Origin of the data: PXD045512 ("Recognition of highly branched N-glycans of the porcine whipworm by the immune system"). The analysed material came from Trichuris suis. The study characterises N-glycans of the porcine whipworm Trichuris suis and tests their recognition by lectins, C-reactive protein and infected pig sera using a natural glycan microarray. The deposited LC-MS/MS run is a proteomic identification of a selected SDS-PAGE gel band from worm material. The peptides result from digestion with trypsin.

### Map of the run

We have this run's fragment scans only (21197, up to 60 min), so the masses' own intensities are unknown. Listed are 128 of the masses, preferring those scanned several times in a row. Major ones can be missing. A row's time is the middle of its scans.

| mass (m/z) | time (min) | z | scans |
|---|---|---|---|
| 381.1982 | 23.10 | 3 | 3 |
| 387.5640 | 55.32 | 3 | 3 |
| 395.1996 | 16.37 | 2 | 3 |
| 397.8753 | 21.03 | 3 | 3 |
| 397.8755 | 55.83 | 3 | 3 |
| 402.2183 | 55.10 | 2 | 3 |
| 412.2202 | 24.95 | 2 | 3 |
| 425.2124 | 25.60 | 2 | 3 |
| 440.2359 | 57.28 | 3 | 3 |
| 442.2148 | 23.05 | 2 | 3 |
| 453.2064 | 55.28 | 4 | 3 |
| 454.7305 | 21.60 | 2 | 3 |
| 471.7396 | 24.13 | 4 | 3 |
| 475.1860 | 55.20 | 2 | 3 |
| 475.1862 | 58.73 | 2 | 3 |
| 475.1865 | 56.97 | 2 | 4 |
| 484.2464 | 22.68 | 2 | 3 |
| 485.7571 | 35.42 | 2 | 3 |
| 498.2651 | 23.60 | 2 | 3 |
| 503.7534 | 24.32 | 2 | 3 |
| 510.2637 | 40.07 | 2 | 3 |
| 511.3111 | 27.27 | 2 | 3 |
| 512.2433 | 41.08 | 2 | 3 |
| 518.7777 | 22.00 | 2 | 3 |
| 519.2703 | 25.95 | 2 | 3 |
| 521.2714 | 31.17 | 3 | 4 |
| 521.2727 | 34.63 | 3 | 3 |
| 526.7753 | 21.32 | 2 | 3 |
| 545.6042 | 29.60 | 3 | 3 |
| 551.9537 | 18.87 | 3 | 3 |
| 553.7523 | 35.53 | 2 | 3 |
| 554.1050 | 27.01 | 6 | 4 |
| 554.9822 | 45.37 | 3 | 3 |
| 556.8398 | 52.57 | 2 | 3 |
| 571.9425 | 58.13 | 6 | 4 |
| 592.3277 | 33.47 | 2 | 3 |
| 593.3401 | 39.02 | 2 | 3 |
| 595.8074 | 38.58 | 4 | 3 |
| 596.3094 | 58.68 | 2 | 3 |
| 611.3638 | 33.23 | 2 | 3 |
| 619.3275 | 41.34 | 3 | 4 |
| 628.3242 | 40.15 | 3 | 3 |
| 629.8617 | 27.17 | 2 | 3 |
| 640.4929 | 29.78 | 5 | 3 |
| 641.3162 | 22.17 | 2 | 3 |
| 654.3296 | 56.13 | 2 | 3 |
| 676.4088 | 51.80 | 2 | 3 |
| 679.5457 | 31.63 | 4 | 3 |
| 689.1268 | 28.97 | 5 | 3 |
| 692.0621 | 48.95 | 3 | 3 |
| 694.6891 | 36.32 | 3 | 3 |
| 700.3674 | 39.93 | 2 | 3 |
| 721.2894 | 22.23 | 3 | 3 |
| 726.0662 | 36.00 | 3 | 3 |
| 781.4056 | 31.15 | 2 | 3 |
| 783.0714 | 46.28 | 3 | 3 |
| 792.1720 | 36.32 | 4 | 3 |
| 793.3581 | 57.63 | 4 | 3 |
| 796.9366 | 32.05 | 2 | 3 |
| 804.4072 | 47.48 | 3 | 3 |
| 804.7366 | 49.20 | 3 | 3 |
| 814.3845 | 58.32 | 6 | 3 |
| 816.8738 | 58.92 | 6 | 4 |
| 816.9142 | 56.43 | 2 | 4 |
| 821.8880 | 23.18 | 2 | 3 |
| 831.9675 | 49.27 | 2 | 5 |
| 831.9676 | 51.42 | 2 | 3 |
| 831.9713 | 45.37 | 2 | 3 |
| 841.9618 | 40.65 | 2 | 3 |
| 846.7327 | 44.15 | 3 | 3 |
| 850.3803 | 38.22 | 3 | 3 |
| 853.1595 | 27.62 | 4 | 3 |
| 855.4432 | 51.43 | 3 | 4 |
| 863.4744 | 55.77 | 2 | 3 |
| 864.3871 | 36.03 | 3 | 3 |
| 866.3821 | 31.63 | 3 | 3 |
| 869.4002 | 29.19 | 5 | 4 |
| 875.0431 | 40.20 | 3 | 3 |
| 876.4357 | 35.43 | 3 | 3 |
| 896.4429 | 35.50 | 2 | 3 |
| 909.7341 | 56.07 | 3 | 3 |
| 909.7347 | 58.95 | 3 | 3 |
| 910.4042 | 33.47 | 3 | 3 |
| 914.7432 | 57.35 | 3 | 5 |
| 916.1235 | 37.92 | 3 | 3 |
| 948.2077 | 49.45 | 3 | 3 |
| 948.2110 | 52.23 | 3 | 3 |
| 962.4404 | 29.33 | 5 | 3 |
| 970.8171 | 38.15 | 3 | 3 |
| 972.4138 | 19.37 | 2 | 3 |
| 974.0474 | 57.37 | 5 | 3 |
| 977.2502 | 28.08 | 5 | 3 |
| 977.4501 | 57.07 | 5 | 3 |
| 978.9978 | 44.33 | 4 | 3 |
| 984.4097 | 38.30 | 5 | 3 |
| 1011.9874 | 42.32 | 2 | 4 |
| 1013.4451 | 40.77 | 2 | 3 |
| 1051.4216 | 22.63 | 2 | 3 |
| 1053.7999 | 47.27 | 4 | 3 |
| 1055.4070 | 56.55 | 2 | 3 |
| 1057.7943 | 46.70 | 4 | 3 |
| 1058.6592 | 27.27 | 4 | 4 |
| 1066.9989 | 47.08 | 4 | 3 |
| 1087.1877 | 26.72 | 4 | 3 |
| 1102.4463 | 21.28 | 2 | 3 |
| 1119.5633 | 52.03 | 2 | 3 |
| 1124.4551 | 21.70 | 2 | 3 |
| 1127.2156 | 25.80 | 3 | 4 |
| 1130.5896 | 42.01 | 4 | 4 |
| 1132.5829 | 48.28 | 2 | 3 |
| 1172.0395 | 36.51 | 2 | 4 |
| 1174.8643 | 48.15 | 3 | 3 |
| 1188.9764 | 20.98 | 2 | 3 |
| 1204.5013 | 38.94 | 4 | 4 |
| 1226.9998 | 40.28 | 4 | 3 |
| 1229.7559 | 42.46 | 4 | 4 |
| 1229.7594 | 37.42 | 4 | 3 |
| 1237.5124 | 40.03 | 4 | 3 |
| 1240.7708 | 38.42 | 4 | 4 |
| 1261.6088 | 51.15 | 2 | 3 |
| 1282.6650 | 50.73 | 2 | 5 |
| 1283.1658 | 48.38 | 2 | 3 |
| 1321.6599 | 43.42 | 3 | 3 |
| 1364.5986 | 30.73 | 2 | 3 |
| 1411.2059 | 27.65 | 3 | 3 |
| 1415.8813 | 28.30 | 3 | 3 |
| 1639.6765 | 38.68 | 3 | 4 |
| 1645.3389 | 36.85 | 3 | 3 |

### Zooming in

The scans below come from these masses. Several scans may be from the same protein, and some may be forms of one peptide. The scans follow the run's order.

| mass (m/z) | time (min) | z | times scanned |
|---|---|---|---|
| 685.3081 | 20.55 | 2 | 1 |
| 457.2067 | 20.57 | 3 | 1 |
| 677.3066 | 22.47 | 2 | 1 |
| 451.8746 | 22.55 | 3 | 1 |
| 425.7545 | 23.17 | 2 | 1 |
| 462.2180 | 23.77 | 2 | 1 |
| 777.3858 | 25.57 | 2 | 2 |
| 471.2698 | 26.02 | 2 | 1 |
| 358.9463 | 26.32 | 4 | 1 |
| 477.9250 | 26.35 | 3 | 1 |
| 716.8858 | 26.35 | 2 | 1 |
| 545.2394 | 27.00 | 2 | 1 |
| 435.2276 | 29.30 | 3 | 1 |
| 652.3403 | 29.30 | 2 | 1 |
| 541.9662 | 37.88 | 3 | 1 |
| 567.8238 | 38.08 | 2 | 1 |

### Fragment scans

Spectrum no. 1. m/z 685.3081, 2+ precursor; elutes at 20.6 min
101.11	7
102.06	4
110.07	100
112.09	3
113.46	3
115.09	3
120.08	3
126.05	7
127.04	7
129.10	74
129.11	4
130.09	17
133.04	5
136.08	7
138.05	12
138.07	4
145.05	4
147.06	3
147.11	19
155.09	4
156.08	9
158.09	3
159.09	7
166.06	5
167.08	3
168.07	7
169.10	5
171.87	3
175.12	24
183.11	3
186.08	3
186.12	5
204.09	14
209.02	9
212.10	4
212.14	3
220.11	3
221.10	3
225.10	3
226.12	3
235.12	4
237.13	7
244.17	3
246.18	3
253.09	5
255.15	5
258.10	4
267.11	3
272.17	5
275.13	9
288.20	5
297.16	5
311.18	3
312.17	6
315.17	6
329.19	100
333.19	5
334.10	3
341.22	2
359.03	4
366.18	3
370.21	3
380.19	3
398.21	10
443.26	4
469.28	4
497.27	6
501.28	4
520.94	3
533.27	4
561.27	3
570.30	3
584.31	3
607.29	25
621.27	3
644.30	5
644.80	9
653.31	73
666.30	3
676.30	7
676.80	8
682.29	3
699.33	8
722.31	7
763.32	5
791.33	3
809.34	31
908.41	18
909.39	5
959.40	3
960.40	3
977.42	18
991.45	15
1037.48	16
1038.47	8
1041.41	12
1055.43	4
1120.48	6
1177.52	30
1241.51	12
Match: KGEM(+15.99)VSDYDGPR (almost certain, 99%)
Source protein: Protein disulfide-isomerase (M513_04105, A0A085NG06)
Peaks accounted for: 175.12 = y(1) +R, 272.17 = y(2) +P, 329.19 = y(3) +G, 607.29 = y(5) +YD, 722.31 = y(6) +D, 809.34 = y(7) +S, 908.41 = y(8) +V, 1055.43 = y(9) +M(+15.99), 1241.51 = y(11) +GE, 186.12 = b(2) +KG, 315.17 = b(3) +E, 561.27 = b(5) +M(+15.99)V, 763.32 = b(7) +SD, 1041.41 = b(9) +YD, 158.09 = y(1)-NH3, 255.15 = y(2)-NH3, 311.18 = y(3)-H2O, 312.17 = y(3)-NH3, 791.33 = y(7)-H2O, 991.45 = y(9)-CH4SO, 1120.48 = y(10)-CH4SO, 1177.52 = y(11)-CH4SO, 169.10 = b(2)-NH3, 297.16 = b(3)-H2O, 398.21 = b(4)-CH4SO, 497.27 = b(5)-CH4SO, 584.31 = b(6)-CH4SO, 699.33 = b(7)-CH4SO, 977.42 = b(9)-CH4SO, 101.11 = a(1), 533.27 = a(5), 653.31 = p-CH4SO++, 676.30 = p-H2O++, 676.80 = p-NH3++, 334.10 = internal-GEM(+15.99), 102.06 = immonium E, 112.09 = immonium R-NH3, 129.11 = immonium R, 136.08 = immonium Y

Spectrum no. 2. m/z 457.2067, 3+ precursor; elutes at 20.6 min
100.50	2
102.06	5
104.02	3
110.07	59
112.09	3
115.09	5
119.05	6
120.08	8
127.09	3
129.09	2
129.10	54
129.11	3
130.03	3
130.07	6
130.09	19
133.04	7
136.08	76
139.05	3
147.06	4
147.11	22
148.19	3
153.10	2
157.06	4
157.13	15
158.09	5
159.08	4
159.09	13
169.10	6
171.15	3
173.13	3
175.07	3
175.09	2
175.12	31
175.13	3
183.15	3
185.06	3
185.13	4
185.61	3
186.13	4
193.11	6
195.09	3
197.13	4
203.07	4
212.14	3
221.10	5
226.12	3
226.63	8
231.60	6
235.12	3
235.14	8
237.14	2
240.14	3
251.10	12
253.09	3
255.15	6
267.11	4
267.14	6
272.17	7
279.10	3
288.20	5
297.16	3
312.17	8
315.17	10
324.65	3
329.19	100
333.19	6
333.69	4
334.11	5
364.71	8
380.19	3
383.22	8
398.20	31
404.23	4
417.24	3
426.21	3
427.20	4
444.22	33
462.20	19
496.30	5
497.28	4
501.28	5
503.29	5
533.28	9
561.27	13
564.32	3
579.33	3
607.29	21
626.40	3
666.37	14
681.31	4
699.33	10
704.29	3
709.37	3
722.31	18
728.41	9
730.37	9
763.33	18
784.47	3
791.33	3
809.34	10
The same neutral mass as scan 1, in a different charge state and at about the same time. Recurring here: scan 1's b(5), b(7), y(1), y(2), y(3), y(5), y(6) and y(7).
Match: KGEM(+15.99)VSDYDGPR (almost certain, 99%)
Source protein: Protein disulfide-isomerase (M513_04105, A0A085NG06)
Peaks accounted for: 175.12 = y(1) +R, 272.17 = y(2) +P, 329.19 = y(3) +G, 444.22 = y(4) +D, 607.29 = y(5) +Y, 722.31 = y(6) +D, 809.34 = y(7) +S, 186.13 = b(2) +KG, 315.17 = b(3) +E, 462.20 = b(4) +M(+15.99), 231.60 = b(4)++, 561.27 = b(5) +V, 324.65 = b(6)++ +S, 763.33 = b(7) +D, 158.09 = y(1)-NH3, 255.15 = y(2)-NH3, 312.17 = y(3)-NH3, 426.21 = y(4)-H2O, 427.20 = y(4)-NH3, 791.33 = y(7)-H2O, 169.10 = b(2)-NH3, 297.16 = b(3)-H2O, 398.20 = b(4)-CH4SO, 699.33 = b(7)-CH4SO, 533.28 = a(5), 175.07 = internal-SD-CO, 185.06 = internal-SD-H2O, 203.07 = internal-SD, 251.10 = internal-DY-CO, 279.10 = internal-DY, 334.11 = internal-GEM(+15.99), 102.06 = immonium E, 112.09 = immonium R-NH3, 129.11 = immonium R, 136.08 = immonium Y

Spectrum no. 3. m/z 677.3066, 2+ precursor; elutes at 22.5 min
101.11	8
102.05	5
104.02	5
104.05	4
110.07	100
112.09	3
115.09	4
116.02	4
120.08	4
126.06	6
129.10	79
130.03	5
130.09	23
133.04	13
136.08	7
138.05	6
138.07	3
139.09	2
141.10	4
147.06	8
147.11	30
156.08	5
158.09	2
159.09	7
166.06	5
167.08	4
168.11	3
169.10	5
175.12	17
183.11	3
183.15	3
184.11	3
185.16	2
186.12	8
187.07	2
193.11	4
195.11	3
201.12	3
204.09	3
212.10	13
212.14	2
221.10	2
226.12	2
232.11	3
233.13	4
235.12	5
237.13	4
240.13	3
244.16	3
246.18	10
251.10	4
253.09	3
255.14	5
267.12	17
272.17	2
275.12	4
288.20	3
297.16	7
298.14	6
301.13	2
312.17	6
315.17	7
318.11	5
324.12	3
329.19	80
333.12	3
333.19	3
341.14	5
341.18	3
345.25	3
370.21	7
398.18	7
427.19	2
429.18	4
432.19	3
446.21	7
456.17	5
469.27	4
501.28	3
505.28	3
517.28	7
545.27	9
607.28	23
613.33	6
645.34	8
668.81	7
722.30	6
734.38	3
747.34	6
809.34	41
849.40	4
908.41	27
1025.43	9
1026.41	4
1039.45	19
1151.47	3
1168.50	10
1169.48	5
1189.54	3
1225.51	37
Compared with scan 2, this peptide measures about 16.00 Da lighter. Shared peaks include that scan's b(2), b(3), y(1), y(2), y(3), y(5) and y(7). Moved by the same mass: scan 2's b(4) to 446.21, b(5) to 545.27, b(7) to 747.34.
Match: KGEMVSDYDGPR (almost certain, 99%)
Source protein: Protein disulfide-isomerase (M513_04105, A0A085NG06)
Peaks accounted for: 175.12 = y(1) +R, 272.17 = y(2) +P, 329.19 = y(3) +G, 607.28 = y(5) +YD, 809.34 = y(7) +SD, 908.41 = y(8) +V, 1039.45 = y(9) +M, 1168.50 = y(10) +E, 1225.51 = y(11) +G, 186.12 = b(2) +KG, 315.17 = b(3) +E, 446.21 = b(4) +M, 545.27 = b(5) +V, 747.34 = b(7) +SD, 1025.43 = b(9) +YD, 158.09 = y(1)-NH3, 255.14 = y(2)-NH3, 312.17 = y(3)-NH3, 1151.47 = y(10)-NH3, 168.11 = b(2)-H2O, 169.10 = b(2)-NH3, 297.16 = b(3)-H2O, 298.14 = b(3)-NH3, 429.18 = b(4)-NH3, 101.11 = a(1), 517.28 = a(5), 187.07 = internal-GE, 318.11 = internal-GEM, 102.05 = immonium E, 104.05 = immonium M, 112.09 = immonium R-NH3, 136.08 = immonium Y

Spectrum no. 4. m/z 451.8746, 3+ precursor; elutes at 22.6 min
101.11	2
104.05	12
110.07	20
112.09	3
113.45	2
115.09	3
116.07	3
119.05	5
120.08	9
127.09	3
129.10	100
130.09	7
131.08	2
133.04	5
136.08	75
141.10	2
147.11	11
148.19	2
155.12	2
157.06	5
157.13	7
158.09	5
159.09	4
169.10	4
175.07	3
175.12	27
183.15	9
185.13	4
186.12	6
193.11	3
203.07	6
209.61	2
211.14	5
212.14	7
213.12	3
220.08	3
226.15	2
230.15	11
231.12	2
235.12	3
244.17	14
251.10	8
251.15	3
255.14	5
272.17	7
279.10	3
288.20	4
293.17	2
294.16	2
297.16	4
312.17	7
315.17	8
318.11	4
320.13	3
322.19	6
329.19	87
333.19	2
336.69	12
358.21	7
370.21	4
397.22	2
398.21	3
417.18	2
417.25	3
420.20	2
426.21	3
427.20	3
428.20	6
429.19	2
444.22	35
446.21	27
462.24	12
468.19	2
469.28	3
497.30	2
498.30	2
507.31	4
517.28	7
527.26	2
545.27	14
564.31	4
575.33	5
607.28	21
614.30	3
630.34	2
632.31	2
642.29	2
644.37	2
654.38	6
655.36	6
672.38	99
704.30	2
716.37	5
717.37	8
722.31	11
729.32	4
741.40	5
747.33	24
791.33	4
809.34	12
Same neutral mass as scan 3, at another charge and at about the same time. Shared peaks include that scan's b(4), b(5), b(7), y(1), y(2), y(3), y(5) and y(7).
Match: KGEMVSDYDGPR (almost certain, 99%)
Source protein: Protein disulfide-isomerase (M513_04105, A0A085NG06)
Peaks accounted for: 175.12 = y(1) +R, 272.17 = y(2) +P, 329.19 = y(3) +G, 444.22 = y(4) +D, 607.28 = y(5) +Y, 722.31 = y(6) +D, 809.34 = y(7) +S, 186.12 = b(2) +KG, 315.17 = b(3) +E, 446.21 = b(4) +M, 545.27 = b(5) +V, 632.31 = b(6) +S, 747.33 = b(7) +D, 158.09 = y(1)-NH3, 255.14 = y(2)-NH3, 312.17 = y(3)-NH3, 426.21 = y(4)-H2O, 427.20 = y(4)-NH3, 704.30 = y(6)-H2O, 791.33 = y(7)-H2O, 169.10 = b(2)-NH3, 297.16 = b(3)-H2O, 428.20 = b(4)-H2O, 614.30 = b(6)-H2O, 729.32 = b(7)-H2O, 101.11 = a(1), 517.28 = a(5), 175.07 = internal-SD-CO, 203.07 = internal-SD, 231.12 = internal-MV, 251.10 = internal-DY-CO, 279.10 = internal-DY, 318.11 = internal-GEM, 104.05 = immonium M, 112.09 = immonium R-NH3, 136.08 = immonium Y

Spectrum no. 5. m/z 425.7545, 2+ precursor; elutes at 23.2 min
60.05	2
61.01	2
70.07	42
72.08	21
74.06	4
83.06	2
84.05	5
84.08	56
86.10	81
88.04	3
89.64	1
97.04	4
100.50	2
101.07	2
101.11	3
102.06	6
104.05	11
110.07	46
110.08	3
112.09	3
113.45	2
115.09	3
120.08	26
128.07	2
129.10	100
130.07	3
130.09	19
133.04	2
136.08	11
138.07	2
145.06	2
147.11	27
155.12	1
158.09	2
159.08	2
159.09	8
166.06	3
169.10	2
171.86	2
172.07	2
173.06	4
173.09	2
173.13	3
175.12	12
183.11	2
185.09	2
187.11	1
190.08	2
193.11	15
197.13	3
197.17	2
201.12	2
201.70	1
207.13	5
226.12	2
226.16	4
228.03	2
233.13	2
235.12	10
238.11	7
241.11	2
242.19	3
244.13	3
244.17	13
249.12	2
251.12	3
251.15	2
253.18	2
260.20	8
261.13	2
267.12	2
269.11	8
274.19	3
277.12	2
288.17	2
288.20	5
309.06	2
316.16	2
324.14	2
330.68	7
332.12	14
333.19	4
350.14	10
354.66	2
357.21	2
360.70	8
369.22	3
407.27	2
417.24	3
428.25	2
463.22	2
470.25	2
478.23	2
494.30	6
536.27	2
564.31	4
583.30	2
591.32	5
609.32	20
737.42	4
Match: LKDSFLK (almost certain, 99%)
Source protein: Protein disulfide-isomerase (M513_04105, A0A085NG06)
Peaks accounted for: 147.11 = y(1) +K, 260.20 = y(2) +L, 407.27 = y(3) +F, 494.30 = y(4) +S, 609.32 = y(5) +D, 737.42 = y(6) +K, 369.22 = y(6)++, 242.19 = b(2) +LK, 357.21 = b(3) +D, 591.32 = b(5) +SF, 129.10 = y(1)-H2O, 130.09 = y(1)-NH3, 360.70 = y(6)-NH3++, 417.24 = p-NH3++, 332.12 = internal-DSF-H2O, 350.14 = internal-DSF, 463.22 = internal-DSFL, 60.05 = immonium S, 84.08 = immonium K-NH3, 86.10 = immonium L/I, 88.04 = immonium D, 101.11 = immonium K, 120.08 = immonium F

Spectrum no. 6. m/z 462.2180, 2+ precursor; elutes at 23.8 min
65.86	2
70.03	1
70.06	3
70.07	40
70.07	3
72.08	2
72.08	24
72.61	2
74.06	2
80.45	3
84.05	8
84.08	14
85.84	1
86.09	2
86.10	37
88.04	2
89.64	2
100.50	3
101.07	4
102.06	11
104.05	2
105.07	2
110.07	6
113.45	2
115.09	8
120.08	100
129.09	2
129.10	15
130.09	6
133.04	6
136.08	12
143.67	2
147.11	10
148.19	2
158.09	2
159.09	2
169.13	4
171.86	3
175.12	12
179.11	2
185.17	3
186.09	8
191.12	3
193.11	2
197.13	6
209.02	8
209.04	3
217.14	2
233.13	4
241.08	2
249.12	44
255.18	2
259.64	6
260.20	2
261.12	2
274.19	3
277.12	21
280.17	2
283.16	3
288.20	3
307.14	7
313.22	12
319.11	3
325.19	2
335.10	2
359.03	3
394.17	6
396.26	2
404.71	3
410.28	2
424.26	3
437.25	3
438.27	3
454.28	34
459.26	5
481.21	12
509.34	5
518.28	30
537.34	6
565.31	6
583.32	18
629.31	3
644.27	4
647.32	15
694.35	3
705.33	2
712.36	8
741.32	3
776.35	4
Match: FEEPM(+15.99)VR (almost certain, 98%)
Source protein: Protein disulfide-isomerase (M513_04105, A0A085NG06)
Peaks accounted for: 175.12 = y(1) +R, 274.19 = y(2) +V, 518.28 = y(4) +PM(+15.99), 259.64 = y(4)++, 647.32 = y(5) +E, 776.35 = y(6) +E, 277.12 = b(2) +FE, 158.09 = y(1)-NH3, 454.28 = y(4)-CH4SO, 583.32 = y(5)-CH4SO, 629.31 = y(5)-H2O, 712.36 = y(6)-CH4SO, 249.12 = a(2), 70.07 = immonium P, 72.08 = immonium V, 84.05 = immonium E-H2O, 102.06 = immonium E, 104.05 = immonium M, 120.08 = immonium F

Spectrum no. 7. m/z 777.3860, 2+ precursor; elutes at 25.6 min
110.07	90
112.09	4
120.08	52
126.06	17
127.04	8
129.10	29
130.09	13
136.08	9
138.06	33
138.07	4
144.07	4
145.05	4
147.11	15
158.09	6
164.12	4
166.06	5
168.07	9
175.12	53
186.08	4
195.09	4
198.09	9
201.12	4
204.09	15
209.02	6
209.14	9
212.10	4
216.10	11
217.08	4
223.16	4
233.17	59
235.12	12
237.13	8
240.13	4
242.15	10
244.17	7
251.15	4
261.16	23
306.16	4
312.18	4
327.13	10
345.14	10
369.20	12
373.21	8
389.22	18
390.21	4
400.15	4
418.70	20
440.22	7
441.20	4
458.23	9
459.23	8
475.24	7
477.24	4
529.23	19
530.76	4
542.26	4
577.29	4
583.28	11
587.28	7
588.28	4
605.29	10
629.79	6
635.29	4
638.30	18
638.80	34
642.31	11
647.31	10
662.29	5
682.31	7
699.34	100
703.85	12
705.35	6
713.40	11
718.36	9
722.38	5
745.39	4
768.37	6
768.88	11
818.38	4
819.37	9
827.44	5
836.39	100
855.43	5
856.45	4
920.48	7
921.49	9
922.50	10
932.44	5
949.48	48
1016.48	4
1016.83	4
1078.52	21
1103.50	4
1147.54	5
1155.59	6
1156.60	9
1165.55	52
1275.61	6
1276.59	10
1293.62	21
Match: FLQSEIHGLC(+57.02)GHR (almost certain, 99%)
Source protein: Protein disulfide-isomerase (M513_04105, A0A085NG06)
Peaks accounted for: 175.12 = y(1) +R, 312.18 = y(2) +H, 369.20 = y(3) +G, 529.23 = y(4) +C(+57.02), 642.31 = y(5) +L, 699.34 = y(6) +G, 836.39 = y(7) +H, 418.70 = y(7)++, 949.48 = y(8) +I, 475.24 = y(8)++, 1078.52 = y(9) +E, 1165.55 = y(10) +S, 583.28 = y(10)++, 1293.62 = y(11) +Q, 647.31 = y(11)++, 703.85 = y(12)++ +L, 261.16 = b(2) +FL, 389.22 = b(3) +Q, 605.29 = b(5) +SE, 855.43 = b(7) +IH, 158.09 = y(1)-NH3, 682.31 = y(6)-NH3, 819.37 = y(7)-NH3, 932.44 = y(8)-NH3, 530.76 = y(9)-H2O++, 1147.54 = y(10)-H2O, 1275.61 = y(11)-H2O, 1276.59 = y(11)-NH3, 638.30 = y(11)-H2O++, 638.80 = y(11)-NH3++, 459.23 = b(4)-NH3, 587.28 = b(5)-H2O, 233.17 = a(2), 827.44 = a(7), 768.37 = p-H2O++, 768.88 = p-NH3++, 195.09 = internal-HG, 198.09 = internal-QS-H2O, 216.10 = internal-QS, 217.08 = internal-SE, 223.16 = internal-IH-CO, 242.15 = internal-LQ, 251.15 = internal-IH, 327.13 = internal-QSE-H2O, 345.14 = internal-QSE, 110.07 = immonium H, 112.09 = immonium R-NH3, 120.08 = immonium F

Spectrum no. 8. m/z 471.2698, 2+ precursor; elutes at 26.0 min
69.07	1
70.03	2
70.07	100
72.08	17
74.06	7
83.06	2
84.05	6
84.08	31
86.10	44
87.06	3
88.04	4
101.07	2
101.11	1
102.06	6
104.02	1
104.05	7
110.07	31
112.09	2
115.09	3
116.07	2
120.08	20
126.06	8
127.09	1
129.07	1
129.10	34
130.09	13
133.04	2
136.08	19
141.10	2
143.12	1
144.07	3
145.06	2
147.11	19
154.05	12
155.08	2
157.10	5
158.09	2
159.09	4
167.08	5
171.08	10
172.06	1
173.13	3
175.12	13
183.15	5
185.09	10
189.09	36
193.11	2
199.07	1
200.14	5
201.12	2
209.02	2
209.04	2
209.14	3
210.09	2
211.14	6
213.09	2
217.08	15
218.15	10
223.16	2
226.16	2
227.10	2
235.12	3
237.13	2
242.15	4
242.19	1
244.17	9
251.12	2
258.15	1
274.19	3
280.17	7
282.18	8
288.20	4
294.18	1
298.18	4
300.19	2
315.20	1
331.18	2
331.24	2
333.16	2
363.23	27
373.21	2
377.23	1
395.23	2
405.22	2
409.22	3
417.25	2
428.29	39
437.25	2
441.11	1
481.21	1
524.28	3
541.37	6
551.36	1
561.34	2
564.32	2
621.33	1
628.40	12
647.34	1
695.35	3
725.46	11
Match: SEPSIPLAK (almost certain, 99%)
Source protein: Protein disulfide-isomerase (M513_04105, A0A085NG06)
Peaks accounted for: 147.11 = y(1) +K, 218.15 = y(2) +A, 331.24 = y(3) +L, 428.29 = y(4) +P, 541.37 = y(5) +I, 628.40 = y(6) +S, 725.46 = y(7) +P, 363.23 = y(7)++, 217.08 = b(2) +SE, 129.10 = y(1)-H2O, 130.09 = y(1)-NH3, 200.14 = y(2)-H2O, 201.12 = y(2)-NH3, 199.07 = b(2)-H2O, 189.09 = a(2), 157.10 = internal-PS-CO, 167.08 = internal-PS-H2O, 183.15 = internal-IP-CO, 185.09 = internal-PS, 211.14 = internal-IP, 227.10 = internal-EP, 280.17 = internal-PSI-H2O, 282.18 = internal-PLA, 298.18 = internal-PSI, 395.23 = internal-PSIP, 70.07 = immonium P, 84.05 = immonium E-H2O, 84.08 = immonium K-NH3, 86.10 = immonium L/I, 101.11 = immonium K, 102.06 = immonium E

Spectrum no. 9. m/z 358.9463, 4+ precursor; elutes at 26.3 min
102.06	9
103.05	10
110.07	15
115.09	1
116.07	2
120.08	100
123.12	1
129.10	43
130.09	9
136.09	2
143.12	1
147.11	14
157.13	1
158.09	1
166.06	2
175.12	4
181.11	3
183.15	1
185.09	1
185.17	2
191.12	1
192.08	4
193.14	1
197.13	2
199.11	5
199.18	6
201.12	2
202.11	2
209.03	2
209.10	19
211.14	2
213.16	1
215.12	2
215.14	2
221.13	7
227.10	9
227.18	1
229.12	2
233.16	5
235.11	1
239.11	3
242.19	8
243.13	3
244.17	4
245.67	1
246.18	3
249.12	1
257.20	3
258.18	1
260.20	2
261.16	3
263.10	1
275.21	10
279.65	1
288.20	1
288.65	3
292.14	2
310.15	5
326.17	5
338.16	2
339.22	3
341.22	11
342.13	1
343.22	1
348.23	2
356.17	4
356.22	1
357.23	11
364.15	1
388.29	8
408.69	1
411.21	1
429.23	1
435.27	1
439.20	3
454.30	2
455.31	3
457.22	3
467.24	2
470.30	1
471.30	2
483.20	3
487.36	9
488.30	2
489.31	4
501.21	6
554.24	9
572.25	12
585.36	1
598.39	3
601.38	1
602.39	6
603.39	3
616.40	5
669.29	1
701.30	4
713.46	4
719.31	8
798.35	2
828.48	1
Match: FAHTFDPEVLKK via the M+1 peak (almost certain, 99%)
Source protein: Protein disulfide-isomerase (M513_04105, A0A085NG06)
Peaks accounted for: 147.11 = y(1) +K, 275.21 = y(2) +K, 388.29 = y(3) +L, 487.36 = y(4) +V, 616.40 = y(5) +E, 713.46 = y(6) +P, 357.23 = y(6)++, 828.48 = y(7) +D, 356.17 = b(3) +FAH, 457.22 = b(4) +T, 719.31 = b(6) +FD, 408.69 = b(7)++ +P, 429.23 = b(11)+++, 129.10 = y(1)-H2O, 130.09 = y(1)-NH3, 257.20 = y(2)-H2O, 258.18 = y(2)-NH3, 598.39 = y(5)-H2O, 348.23 = y(6)-H2O++, 338.16 = b(3)-H2O, 701.30 = b(6)-H2O, 191.12 = a(2), 181.11 = internal-AH-CO, 185.17 = internal-VL-CO, 199.11 = internal-PE-CO, 201.12 = internal-EV-CO, 209.10 = internal-AH, 213.16 = internal-VL, 221.13 = internal-TF-CO, 227.10 = internal-PE, 229.12 = internal-EV, 235.11 = internal-FD-CO, 239.11 = internal-HT, 242.19 = internal-LK, 249.12 = internal-TF, 263.10 = internal-FD, 292.14 = internal-AHT-H2O, 310.15 = internal-AHT, 326.17 = internal-PEV, 342.13 = internal-DPE, 364.15 = internal-TFD, 470.30 = internal-EVLK, 501.21 = internal-HTFD, 102.06 = immonium E, 110.07 = immonium H, 120.08 = immonium F

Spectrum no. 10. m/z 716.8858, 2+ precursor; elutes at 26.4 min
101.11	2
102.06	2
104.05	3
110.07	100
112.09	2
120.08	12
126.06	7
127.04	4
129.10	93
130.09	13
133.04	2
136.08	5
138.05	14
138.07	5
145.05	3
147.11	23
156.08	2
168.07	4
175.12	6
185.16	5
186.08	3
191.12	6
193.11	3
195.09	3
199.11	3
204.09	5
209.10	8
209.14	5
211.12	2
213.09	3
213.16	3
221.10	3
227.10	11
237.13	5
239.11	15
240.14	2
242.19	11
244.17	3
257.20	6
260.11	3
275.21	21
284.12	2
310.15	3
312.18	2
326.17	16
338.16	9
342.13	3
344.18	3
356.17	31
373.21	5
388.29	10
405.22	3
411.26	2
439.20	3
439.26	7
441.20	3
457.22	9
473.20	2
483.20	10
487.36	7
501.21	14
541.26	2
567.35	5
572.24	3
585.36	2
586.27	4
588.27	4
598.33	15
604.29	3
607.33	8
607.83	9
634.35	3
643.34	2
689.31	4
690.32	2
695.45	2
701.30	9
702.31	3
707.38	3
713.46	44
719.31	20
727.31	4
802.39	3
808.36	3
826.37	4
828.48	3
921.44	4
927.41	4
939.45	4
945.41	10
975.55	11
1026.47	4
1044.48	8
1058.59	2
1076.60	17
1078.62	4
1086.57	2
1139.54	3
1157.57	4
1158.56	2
Match: FAHTFDPEVLKK via the M+1 peak (almost certain, 99%)
Source protein: Protein disulfide-isomerase (M513_04105, A0A085NG06)
Peaks accounted for: 147.11 = y(1) +K, 275.21 = y(2) +K, 388.29 = y(3) +L, 487.36 = y(4) +V, 713.46 = y(6) +PE, 828.48 = y(7) +D, 975.55 = y(8) +F, 1076.60 = y(9) +T, 607.33 = y(10)++ +H, 356.17 = b(3) +FAH, 457.22 = b(4) +T, 604.29 = b(5) +F, 719.31 = b(6) +D, 945.41 = b(8) +PE, 473.20 = b(8)++, 1044.48 = b(9) +V, 1157.57 = b(10) +L, 129.10 = y(1)-H2O, 130.09 = y(1)-NH3, 257.20 = y(2)-H2O, 695.45 = y(6)-H2O, 1058.59 = y(9)-H2O, 598.33 = y(10)-H2O++, 634.35 = y(11)-NH3++, 338.16 = b(3)-H2O, 439.20 = b(4)-H2O, 586.27 = b(5)-H2O, 701.30 = b(6)-H2O, 927.41 = b(8)-H2O, 1026.47 = b(9)-H2O, 1139.54 = b(10)-H2O, 191.12 = a(2), 707.38 = p-H2O++, 185.16 = internal-VL-CO, 199.11 = internal-PE-CO, 209.10 = internal-AH, 211.12 = internal-HT-CO, 213.09 = internal-DP, 213.16 = internal-VL, 221.10 = internal-HT-H2O, 227.10 = internal-PE, 239.11 = internal-HT, 242.19 = internal-LK, 310.15 = internal-AHT, 326.17 = internal-PEV, 342.13 = internal-DPE, 441.20 = internal-DPEV, 501.21 = internal-HTFD, 567.35 = internal-PEVLK, 101.11 = immonium K, 102.06 = immonium E, 110.07 = immonium H, 120.08 = immonium F, 607.83 = y(10)++ 13C

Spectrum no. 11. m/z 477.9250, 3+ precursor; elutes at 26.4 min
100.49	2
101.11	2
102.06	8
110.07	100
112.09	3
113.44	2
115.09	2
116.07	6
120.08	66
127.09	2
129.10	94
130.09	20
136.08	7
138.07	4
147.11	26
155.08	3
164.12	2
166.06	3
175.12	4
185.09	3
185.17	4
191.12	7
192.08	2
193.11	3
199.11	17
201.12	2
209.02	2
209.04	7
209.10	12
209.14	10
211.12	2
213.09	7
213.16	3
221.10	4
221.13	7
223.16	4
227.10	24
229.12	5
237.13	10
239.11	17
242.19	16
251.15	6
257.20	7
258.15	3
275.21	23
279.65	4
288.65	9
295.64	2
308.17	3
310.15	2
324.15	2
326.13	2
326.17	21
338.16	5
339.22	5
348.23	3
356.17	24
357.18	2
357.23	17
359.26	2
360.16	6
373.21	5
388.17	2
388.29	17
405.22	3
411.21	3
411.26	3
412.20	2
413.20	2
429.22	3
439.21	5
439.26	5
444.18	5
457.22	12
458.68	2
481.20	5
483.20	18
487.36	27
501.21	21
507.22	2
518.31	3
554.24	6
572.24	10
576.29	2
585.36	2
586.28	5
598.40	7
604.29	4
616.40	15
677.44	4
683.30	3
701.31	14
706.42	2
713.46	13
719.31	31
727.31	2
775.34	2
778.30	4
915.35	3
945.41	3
Match: FAHTFDPEVLKK (almost certain, 99%)
Source protein: Protein disulfide-isomerase (M513_04105, A0A085NG06)
Peaks accounted for: 147.11 = y(1) +K, 275.21 = y(2) +K, 388.29 = y(3) +L, 487.36 = y(4) +V, 616.40 = y(5) +E, 713.46 = y(6) +P, 357.23 = y(6)++, 405.22 = y(10)+++, 356.17 = b(3) +FAH, 457.22 = b(4) +T, 604.29 = b(5) +F, 719.31 = b(6) +D, 360.16 = b(6)++, 945.41 = b(8) +PE, 129.10 = y(1)-H2O, 130.09 = y(1)-NH3, 257.20 = y(2)-H2O, 348.23 = y(6)-H2O++, 338.16 = b(3)-H2O, 439.21 = b(4)-H2O, 586.28 = b(5)-H2O, 701.31 = b(6)-H2O, 191.12 = a(2), 429.22 = a(4), 185.09 = internal-DP-CO, 185.17 = internal-VL-CO, 199.11 = internal-PE-CO, 201.12 = internal-EV-CO, 209.10 = internal-AH, 211.12 = internal-HT-CO, 213.09 = internal-DP, 213.16 = internal-VL, 221.10 = internal-HT-H2O, 227.10 = internal-PE, 229.12 = internal-EV, 239.11 = internal-HT, 242.19 = internal-LK, 310.15 = internal-AHT, 326.17 = internal-PEV, 439.26 = internal-PEVL, 501.21 = internal-HTFD, 101.11 = immonium K, 102.06 = immonium E, 110.07 = immonium H, 120.08 = immonium F

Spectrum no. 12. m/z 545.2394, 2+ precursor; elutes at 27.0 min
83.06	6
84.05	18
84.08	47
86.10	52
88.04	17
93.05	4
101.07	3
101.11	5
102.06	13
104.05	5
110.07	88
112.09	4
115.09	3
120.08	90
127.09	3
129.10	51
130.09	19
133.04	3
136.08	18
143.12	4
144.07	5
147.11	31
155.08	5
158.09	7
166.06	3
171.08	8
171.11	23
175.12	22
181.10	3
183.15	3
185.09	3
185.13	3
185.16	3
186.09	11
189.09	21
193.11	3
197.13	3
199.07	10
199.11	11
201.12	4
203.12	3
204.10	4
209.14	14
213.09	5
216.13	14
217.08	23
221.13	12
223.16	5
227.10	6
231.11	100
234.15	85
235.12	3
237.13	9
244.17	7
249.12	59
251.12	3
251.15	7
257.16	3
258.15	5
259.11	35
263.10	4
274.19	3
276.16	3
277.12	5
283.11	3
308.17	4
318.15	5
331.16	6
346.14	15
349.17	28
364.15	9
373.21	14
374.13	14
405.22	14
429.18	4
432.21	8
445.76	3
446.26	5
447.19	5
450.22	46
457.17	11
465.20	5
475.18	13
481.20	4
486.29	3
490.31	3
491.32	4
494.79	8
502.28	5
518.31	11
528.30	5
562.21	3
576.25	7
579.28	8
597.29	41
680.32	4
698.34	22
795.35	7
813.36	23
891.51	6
Match: EFDTFTDSK (almost certain, 99%)
Source protein: Protein disulfide-isomerase (M513_04105, A0A085NG06)
Peaks accounted for: 147.11 = y(1) +K, 234.15 = y(2) +S, 349.17 = y(3) +D, 450.22 = y(4) +T, 597.29 = y(5) +F, 698.34 = y(6) +T, 813.36 = y(7) +D, 277.12 = b(2) +EF, 129.10 = y(1)-H2O, 130.09 = y(1)-NH3, 216.13 = y(2)-H2O, 331.16 = y(3)-H2O, 432.21 = y(4)-H2O, 579.28 = y(5)-H2O, 680.32 = y(6)-H2O, 795.35 = y(7)-H2O, 259.11 = b(2)-H2O, 374.13 = b(3)-H2O, 475.18 = b(4)-H2O, 102.06 = a(1), 249.12 = a(2), 364.15 = a(3), 189.09 = internal-DT-CO, 199.07 = internal-DT-H2O, 217.08 = internal-DT, 263.10 = internal-FD, 465.20 = internal-DTFT, 84.05 = immonium E-H2O, 84.08 = immonium K-NH3, 88.04 = immonium D, 101.11 = immonium K, 120.08 = immonium F

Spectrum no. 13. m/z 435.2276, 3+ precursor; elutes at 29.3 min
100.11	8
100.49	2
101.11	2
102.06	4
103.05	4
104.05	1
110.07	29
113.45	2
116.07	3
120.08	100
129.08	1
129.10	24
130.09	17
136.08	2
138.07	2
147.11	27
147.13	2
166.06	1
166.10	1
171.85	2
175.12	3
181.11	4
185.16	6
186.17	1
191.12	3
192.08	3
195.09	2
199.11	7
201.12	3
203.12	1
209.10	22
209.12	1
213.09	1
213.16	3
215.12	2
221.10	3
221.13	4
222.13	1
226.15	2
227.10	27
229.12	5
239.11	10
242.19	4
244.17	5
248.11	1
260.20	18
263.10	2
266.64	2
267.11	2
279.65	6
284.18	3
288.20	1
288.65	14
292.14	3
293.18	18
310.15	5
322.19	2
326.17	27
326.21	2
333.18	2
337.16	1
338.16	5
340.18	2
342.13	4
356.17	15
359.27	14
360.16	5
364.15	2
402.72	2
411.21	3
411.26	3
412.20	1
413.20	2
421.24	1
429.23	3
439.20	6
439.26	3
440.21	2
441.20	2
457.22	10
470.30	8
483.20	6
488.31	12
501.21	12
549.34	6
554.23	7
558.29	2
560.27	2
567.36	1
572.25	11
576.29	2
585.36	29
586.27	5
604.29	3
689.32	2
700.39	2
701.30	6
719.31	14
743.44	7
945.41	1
Against scan 11, the neutral mass is about 128.09 Da lighter. Recurring here: scan 11's b(3), b(4), b(5), b(6), b(6)++, b(8) and y(1). Shifted by that mass, divided by the ion's charge: that scan's y(3) to 260.20 (y(2) here), y(4) to 359.27 (y(3) here), y(5) to 488.31 (y(4) here), y(6) to 585.36 (y(5) here), y(6)++ to 293.18 (y(5)++ here).
Match: FAHTFDPEVLK (almost certain, 99%)
Source protein: Protein disulfide-isomerase (M513_04105, A0A085NG06)
Peaks accounted for: 147.11 = y(1) +K, 260.20 = y(2) +L, 359.27 = y(3) +V, 488.31 = y(4) +E, 585.36 = y(5) +P, 293.18 = y(5)++, 700.39 = y(6) +D, 356.17 = b(3) +FAH, 457.22 = b(4) +T, 604.29 = b(5) +F, 719.31 = b(6) +D, 360.16 = b(6)++, 945.41 = b(8) +PE, 129.10 = y(1)-H2O, 130.09 = y(1)-NH3, 242.19 = y(2)-H2O, 470.30 = y(4)-H2O, 284.18 = y(5)-H2O++, 338.16 = b(3)-H2O, 586.27 = b(5)-H2O, 701.30 = b(6)-H2O, 191.12 = a(2), 576.29 = a(5), 429.23 = p-H2O+++, 181.11 = internal-AH-CO, 185.16 = internal-VL-CO, 199.11 = internal-PE-CO, 201.12 = internal-EV-CO, 209.10 = internal-AH, 213.09 = internal-DP, 213.16 = internal-VL, 221.10 = internal-HT-H2O, 227.10 = internal-PE, 229.12 = internal-EV, 239.11 = internal-HT, 263.10 = internal-FD, 292.14 = internal-AHT-H2O, 310.15 = internal-AHT, 326.17 = internal-PEV, 342.13 = internal-DPE, 441.20 = internal-DPEV, 501.21 = internal-HTFD, 101.11 = immonium K, 102.06 = immonium E, 110.07 = immonium H, 120.08 = immonium F

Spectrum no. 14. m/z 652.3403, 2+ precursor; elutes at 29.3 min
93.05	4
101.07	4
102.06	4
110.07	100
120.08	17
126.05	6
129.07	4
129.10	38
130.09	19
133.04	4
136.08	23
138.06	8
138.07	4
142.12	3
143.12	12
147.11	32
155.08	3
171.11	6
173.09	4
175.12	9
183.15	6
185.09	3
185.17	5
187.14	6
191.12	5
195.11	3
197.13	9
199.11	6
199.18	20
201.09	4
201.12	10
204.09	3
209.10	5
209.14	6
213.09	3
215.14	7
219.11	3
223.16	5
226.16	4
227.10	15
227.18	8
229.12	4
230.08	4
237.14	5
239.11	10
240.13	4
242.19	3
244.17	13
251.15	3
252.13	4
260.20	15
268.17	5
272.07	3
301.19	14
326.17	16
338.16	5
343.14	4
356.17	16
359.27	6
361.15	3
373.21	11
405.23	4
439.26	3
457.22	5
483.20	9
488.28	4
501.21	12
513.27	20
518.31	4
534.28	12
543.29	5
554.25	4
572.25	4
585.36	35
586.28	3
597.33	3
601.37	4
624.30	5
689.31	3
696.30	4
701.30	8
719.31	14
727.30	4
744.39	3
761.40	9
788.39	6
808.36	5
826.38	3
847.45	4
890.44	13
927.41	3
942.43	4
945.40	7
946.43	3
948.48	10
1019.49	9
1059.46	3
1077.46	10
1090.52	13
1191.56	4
The same neutral mass as scan 13, at another charge and at about the same time. Recurring here: scan 13's b(3), b(4), b(6), b(8), y(1), y(2) and y(5).
Match: FAHTFDPEVLK (almost certain, 99%)
Source protein: Protein disulfide-isomerase (M513_04105, A0A085NG06)
Peaks accounted for: 147.11 = y(1) +K, 260.20 = y(2) +L, 585.36 = y(5) +PEV, 847.45 = y(7) +FD, 543.29 = y(9)++ +HT, 219.11 = b(2) +FA, 356.17 = b(3) +H, 457.22 = b(4) +T, 719.31 = b(6) +FD, 945.40 = b(8) +PE, 129.10 = y(1)-H2O, 130.09 = y(1)-NH3, 242.19 = y(2)-H2O, 534.28 = y(9)-H2O++, 338.16 = b(3)-H2O, 586.28 = b(5)-H2O, 701.30 = b(6)-H2O, 927.41 = b(8)-H2O, 191.12 = a(2), 326.17 = internal-PEV, 501.21 = internal-HTFD, 102.06 = immonium E, 110.07 = immonium H, 120.08 = immonium F
Likely co-fragmented peptide: LTAEEC(+57.02)LEIAR [z=2] - 175.12 = y(1), 215.14 = b(2), 488.28 = y(4), 601.37 = y(5), 761.40 = y(6), 890.44 = y(7), 1019.49 = y(8), 1090.52 = y(9), 1191.56 = y(10)

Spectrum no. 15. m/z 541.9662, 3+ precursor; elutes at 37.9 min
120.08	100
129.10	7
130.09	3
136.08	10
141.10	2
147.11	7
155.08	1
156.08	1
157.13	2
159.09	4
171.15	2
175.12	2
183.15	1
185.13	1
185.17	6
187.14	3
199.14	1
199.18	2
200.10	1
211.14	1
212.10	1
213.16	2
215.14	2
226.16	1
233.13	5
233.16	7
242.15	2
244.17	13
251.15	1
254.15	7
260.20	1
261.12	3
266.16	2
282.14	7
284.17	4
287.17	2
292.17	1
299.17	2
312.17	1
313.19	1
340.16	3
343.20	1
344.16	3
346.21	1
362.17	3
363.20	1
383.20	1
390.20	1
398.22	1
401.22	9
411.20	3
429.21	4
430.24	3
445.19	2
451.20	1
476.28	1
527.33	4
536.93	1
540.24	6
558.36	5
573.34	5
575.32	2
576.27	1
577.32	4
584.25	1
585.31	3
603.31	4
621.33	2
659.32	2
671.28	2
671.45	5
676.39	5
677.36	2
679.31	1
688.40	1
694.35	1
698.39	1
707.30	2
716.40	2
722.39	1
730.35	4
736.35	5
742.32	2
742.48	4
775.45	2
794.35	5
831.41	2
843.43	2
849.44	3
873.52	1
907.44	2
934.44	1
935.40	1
Match: YKLTDDIVVFWPK (almost certain, 99%)
Source protein: Protein disulfide-isomerase (M513_04105, A0A085NG06)
Peaks accounted for: 147.11 = y(1) +K, 244.17 = y(2) +P, 430.24 = y(3) +W, 577.32 = y(4) +F, 676.39 = y(5) +V, 775.45 = y(6) +V, 292.17 = b(2) +YK, 621.33 = b(5) +LTD, 736.35 = b(6) +D, 849.44 = b(7) +I, 129.10 = y(1)-H2O, 130.09 = y(1)-NH3, 226.16 = y(2)-H2O, 722.39 = y(12)-NH3++, 603.31 = b(5)-H2O, 831.41 = b(7)-H2O, 171.15 = internal-VV-CO, 185.17 = internal-IV-CO, 187.14 = internal-LT-CO, 199.14 = internal-VV, 213.16 = internal-IV, 215.14 = internal-LT, 346.21 = internal-VVF, 445.19 = internal-LTDD, 120.08 = immonium F, 136.08 = immonium Y, 159.09 = immonium W

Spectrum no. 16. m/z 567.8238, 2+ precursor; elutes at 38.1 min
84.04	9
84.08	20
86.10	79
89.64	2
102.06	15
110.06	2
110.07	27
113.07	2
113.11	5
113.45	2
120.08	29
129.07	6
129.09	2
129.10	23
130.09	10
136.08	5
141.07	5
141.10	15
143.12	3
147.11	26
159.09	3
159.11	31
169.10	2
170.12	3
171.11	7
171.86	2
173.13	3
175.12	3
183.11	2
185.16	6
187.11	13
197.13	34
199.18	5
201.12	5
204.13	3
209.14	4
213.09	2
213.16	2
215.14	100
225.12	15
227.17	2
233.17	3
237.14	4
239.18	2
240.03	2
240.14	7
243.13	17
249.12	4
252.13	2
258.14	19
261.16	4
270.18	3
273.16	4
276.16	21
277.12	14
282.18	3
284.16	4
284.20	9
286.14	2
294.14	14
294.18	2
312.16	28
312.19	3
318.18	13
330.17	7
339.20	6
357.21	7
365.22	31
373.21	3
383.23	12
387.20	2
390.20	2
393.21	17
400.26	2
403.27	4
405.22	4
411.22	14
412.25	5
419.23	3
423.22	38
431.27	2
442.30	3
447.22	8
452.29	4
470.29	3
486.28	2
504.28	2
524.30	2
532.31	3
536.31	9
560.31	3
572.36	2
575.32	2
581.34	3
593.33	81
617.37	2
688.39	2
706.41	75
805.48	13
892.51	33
Match: ELSVIGLFEK (almost certain, 99%)
Source protein: Protein disulfide-isomerase (M513_04105, A0A085NG06)
Peaks accounted for: 147.11 = y(1) +K, 276.16 = y(2) +E, 423.22 = y(3) +F, 536.31 = y(4) +L, 593.33 = y(5) +G, 706.41 = y(6) +I, 805.48 = y(7) +V, 892.51 = y(8) +S, 243.13 = b(2) +EL, 330.17 = b(3) +S, 129.10 = y(1)-H2O, 130.09 = y(1)-NH3, 258.14 = y(2)-H2O, 405.22 = y(3)-H2O, 575.32 = y(5)-H2O, 225.12 = b(2)-H2O, 312.16 = b(3)-H2O, 411.22 = b(4)-H2O, 102.06 = a(1), 215.14 = a(2), 143.12 = internal-IG-CO, 159.11 = internal-SV-CO, 169.10 = internal-SV-H2O, 171.11 = internal-IG, 173.13 = internal-LS-CO, 183.11 = internal-LS-H2O, 185.16 = internal-VI-CO, 187.11 = internal-SV, 201.12 = internal-LS, 213.16 = internal-VI, 233.17 = internal-LF-CO, 249.12 = internal-FE-CO, 261.16 = internal-LF, 270.18 = internal-VIG, 277.12 = internal-FE, 284.20 = internal-IGL, 318.18 = internal-GLF, 357.21 = internal-SVIG, 390.20 = internal-LFE, 431.27 = internal-IGLF, 447.22 = internal-GLFE, 84.04 = immonium E-H2O, 84.08 = immonium K-NH3, 86.10 = immonium L/I, 120.08 = immonium F

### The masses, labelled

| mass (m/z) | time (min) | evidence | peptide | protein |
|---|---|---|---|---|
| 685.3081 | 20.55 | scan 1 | KGEM(+15.99)VSDYDGPR | Protein disulfide-isomerase (A0A085NG06) |
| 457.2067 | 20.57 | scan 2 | KGEM(+15.99)VSDYDGPR | Protein disulfide-isomerase (A0A085NG06) |
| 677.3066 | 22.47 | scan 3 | KGEMVSDYDGPR | Protein disulfide-isomerase (A0A085NG06) |
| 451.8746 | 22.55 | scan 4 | KGEMVSDYDGPR | Protein disulfide-isomerase (A0A085NG06) |
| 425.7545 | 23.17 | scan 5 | LKDSFLK | Protein disulfide-isomerase (A0A085NG06) |
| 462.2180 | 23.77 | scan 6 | FEEPM(+15.99)VR | Protein disulfide-isomerase (A0A085NG06) |
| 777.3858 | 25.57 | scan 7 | FLQSEIHGLC(+57.02)GHR | Protein disulfide-isomerase (A0A085NG06) |
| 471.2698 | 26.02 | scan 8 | SEPSIPLAK | Protein disulfide-isomerase (A0A085NG06) |
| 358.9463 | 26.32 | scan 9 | FAHTFDPEVLKK via the M+1 peak | Protein disulfide-isomerase (A0A085NG06) |
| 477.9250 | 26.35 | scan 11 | FAHTFDPEVLKK | Protein disulfide-isomerase (A0A085NG06) |
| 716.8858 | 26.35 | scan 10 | FAHTFDPEVLKK via the M+1 peak | Protein disulfide-isomerase (A0A085NG06) |
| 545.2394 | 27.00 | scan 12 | EFDTFTDSK | Protein disulfide-isomerase (A0A085NG06) |
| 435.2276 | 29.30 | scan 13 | FAHTFDPEVLK | Protein disulfide-isomerase (A0A085NG06) |
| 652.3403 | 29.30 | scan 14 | FAHTFDPEVLK | Protein disulfide-isomerase (A0A085NG06) |
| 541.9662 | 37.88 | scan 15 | YKLTDDIVVFWPK | Protein disulfide-isomerase (A0A085NG06) |
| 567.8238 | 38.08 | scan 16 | ELSVIGLFEK | Protein disulfide-isomerase (A0A085NG06) |

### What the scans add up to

- Scans 1, 2, 3, 4, 5, 6, 7, 8, 9, 10, 11, 12, 13, 14, 15 and 16: 10 peptides of Protein disulfide-isomerase (M513_04105, A0A085NG06). These scans cover residues 66-74, 100-111, 136-154, 158-164, 175-199, 205-211 and 224-236 of its 484 residues.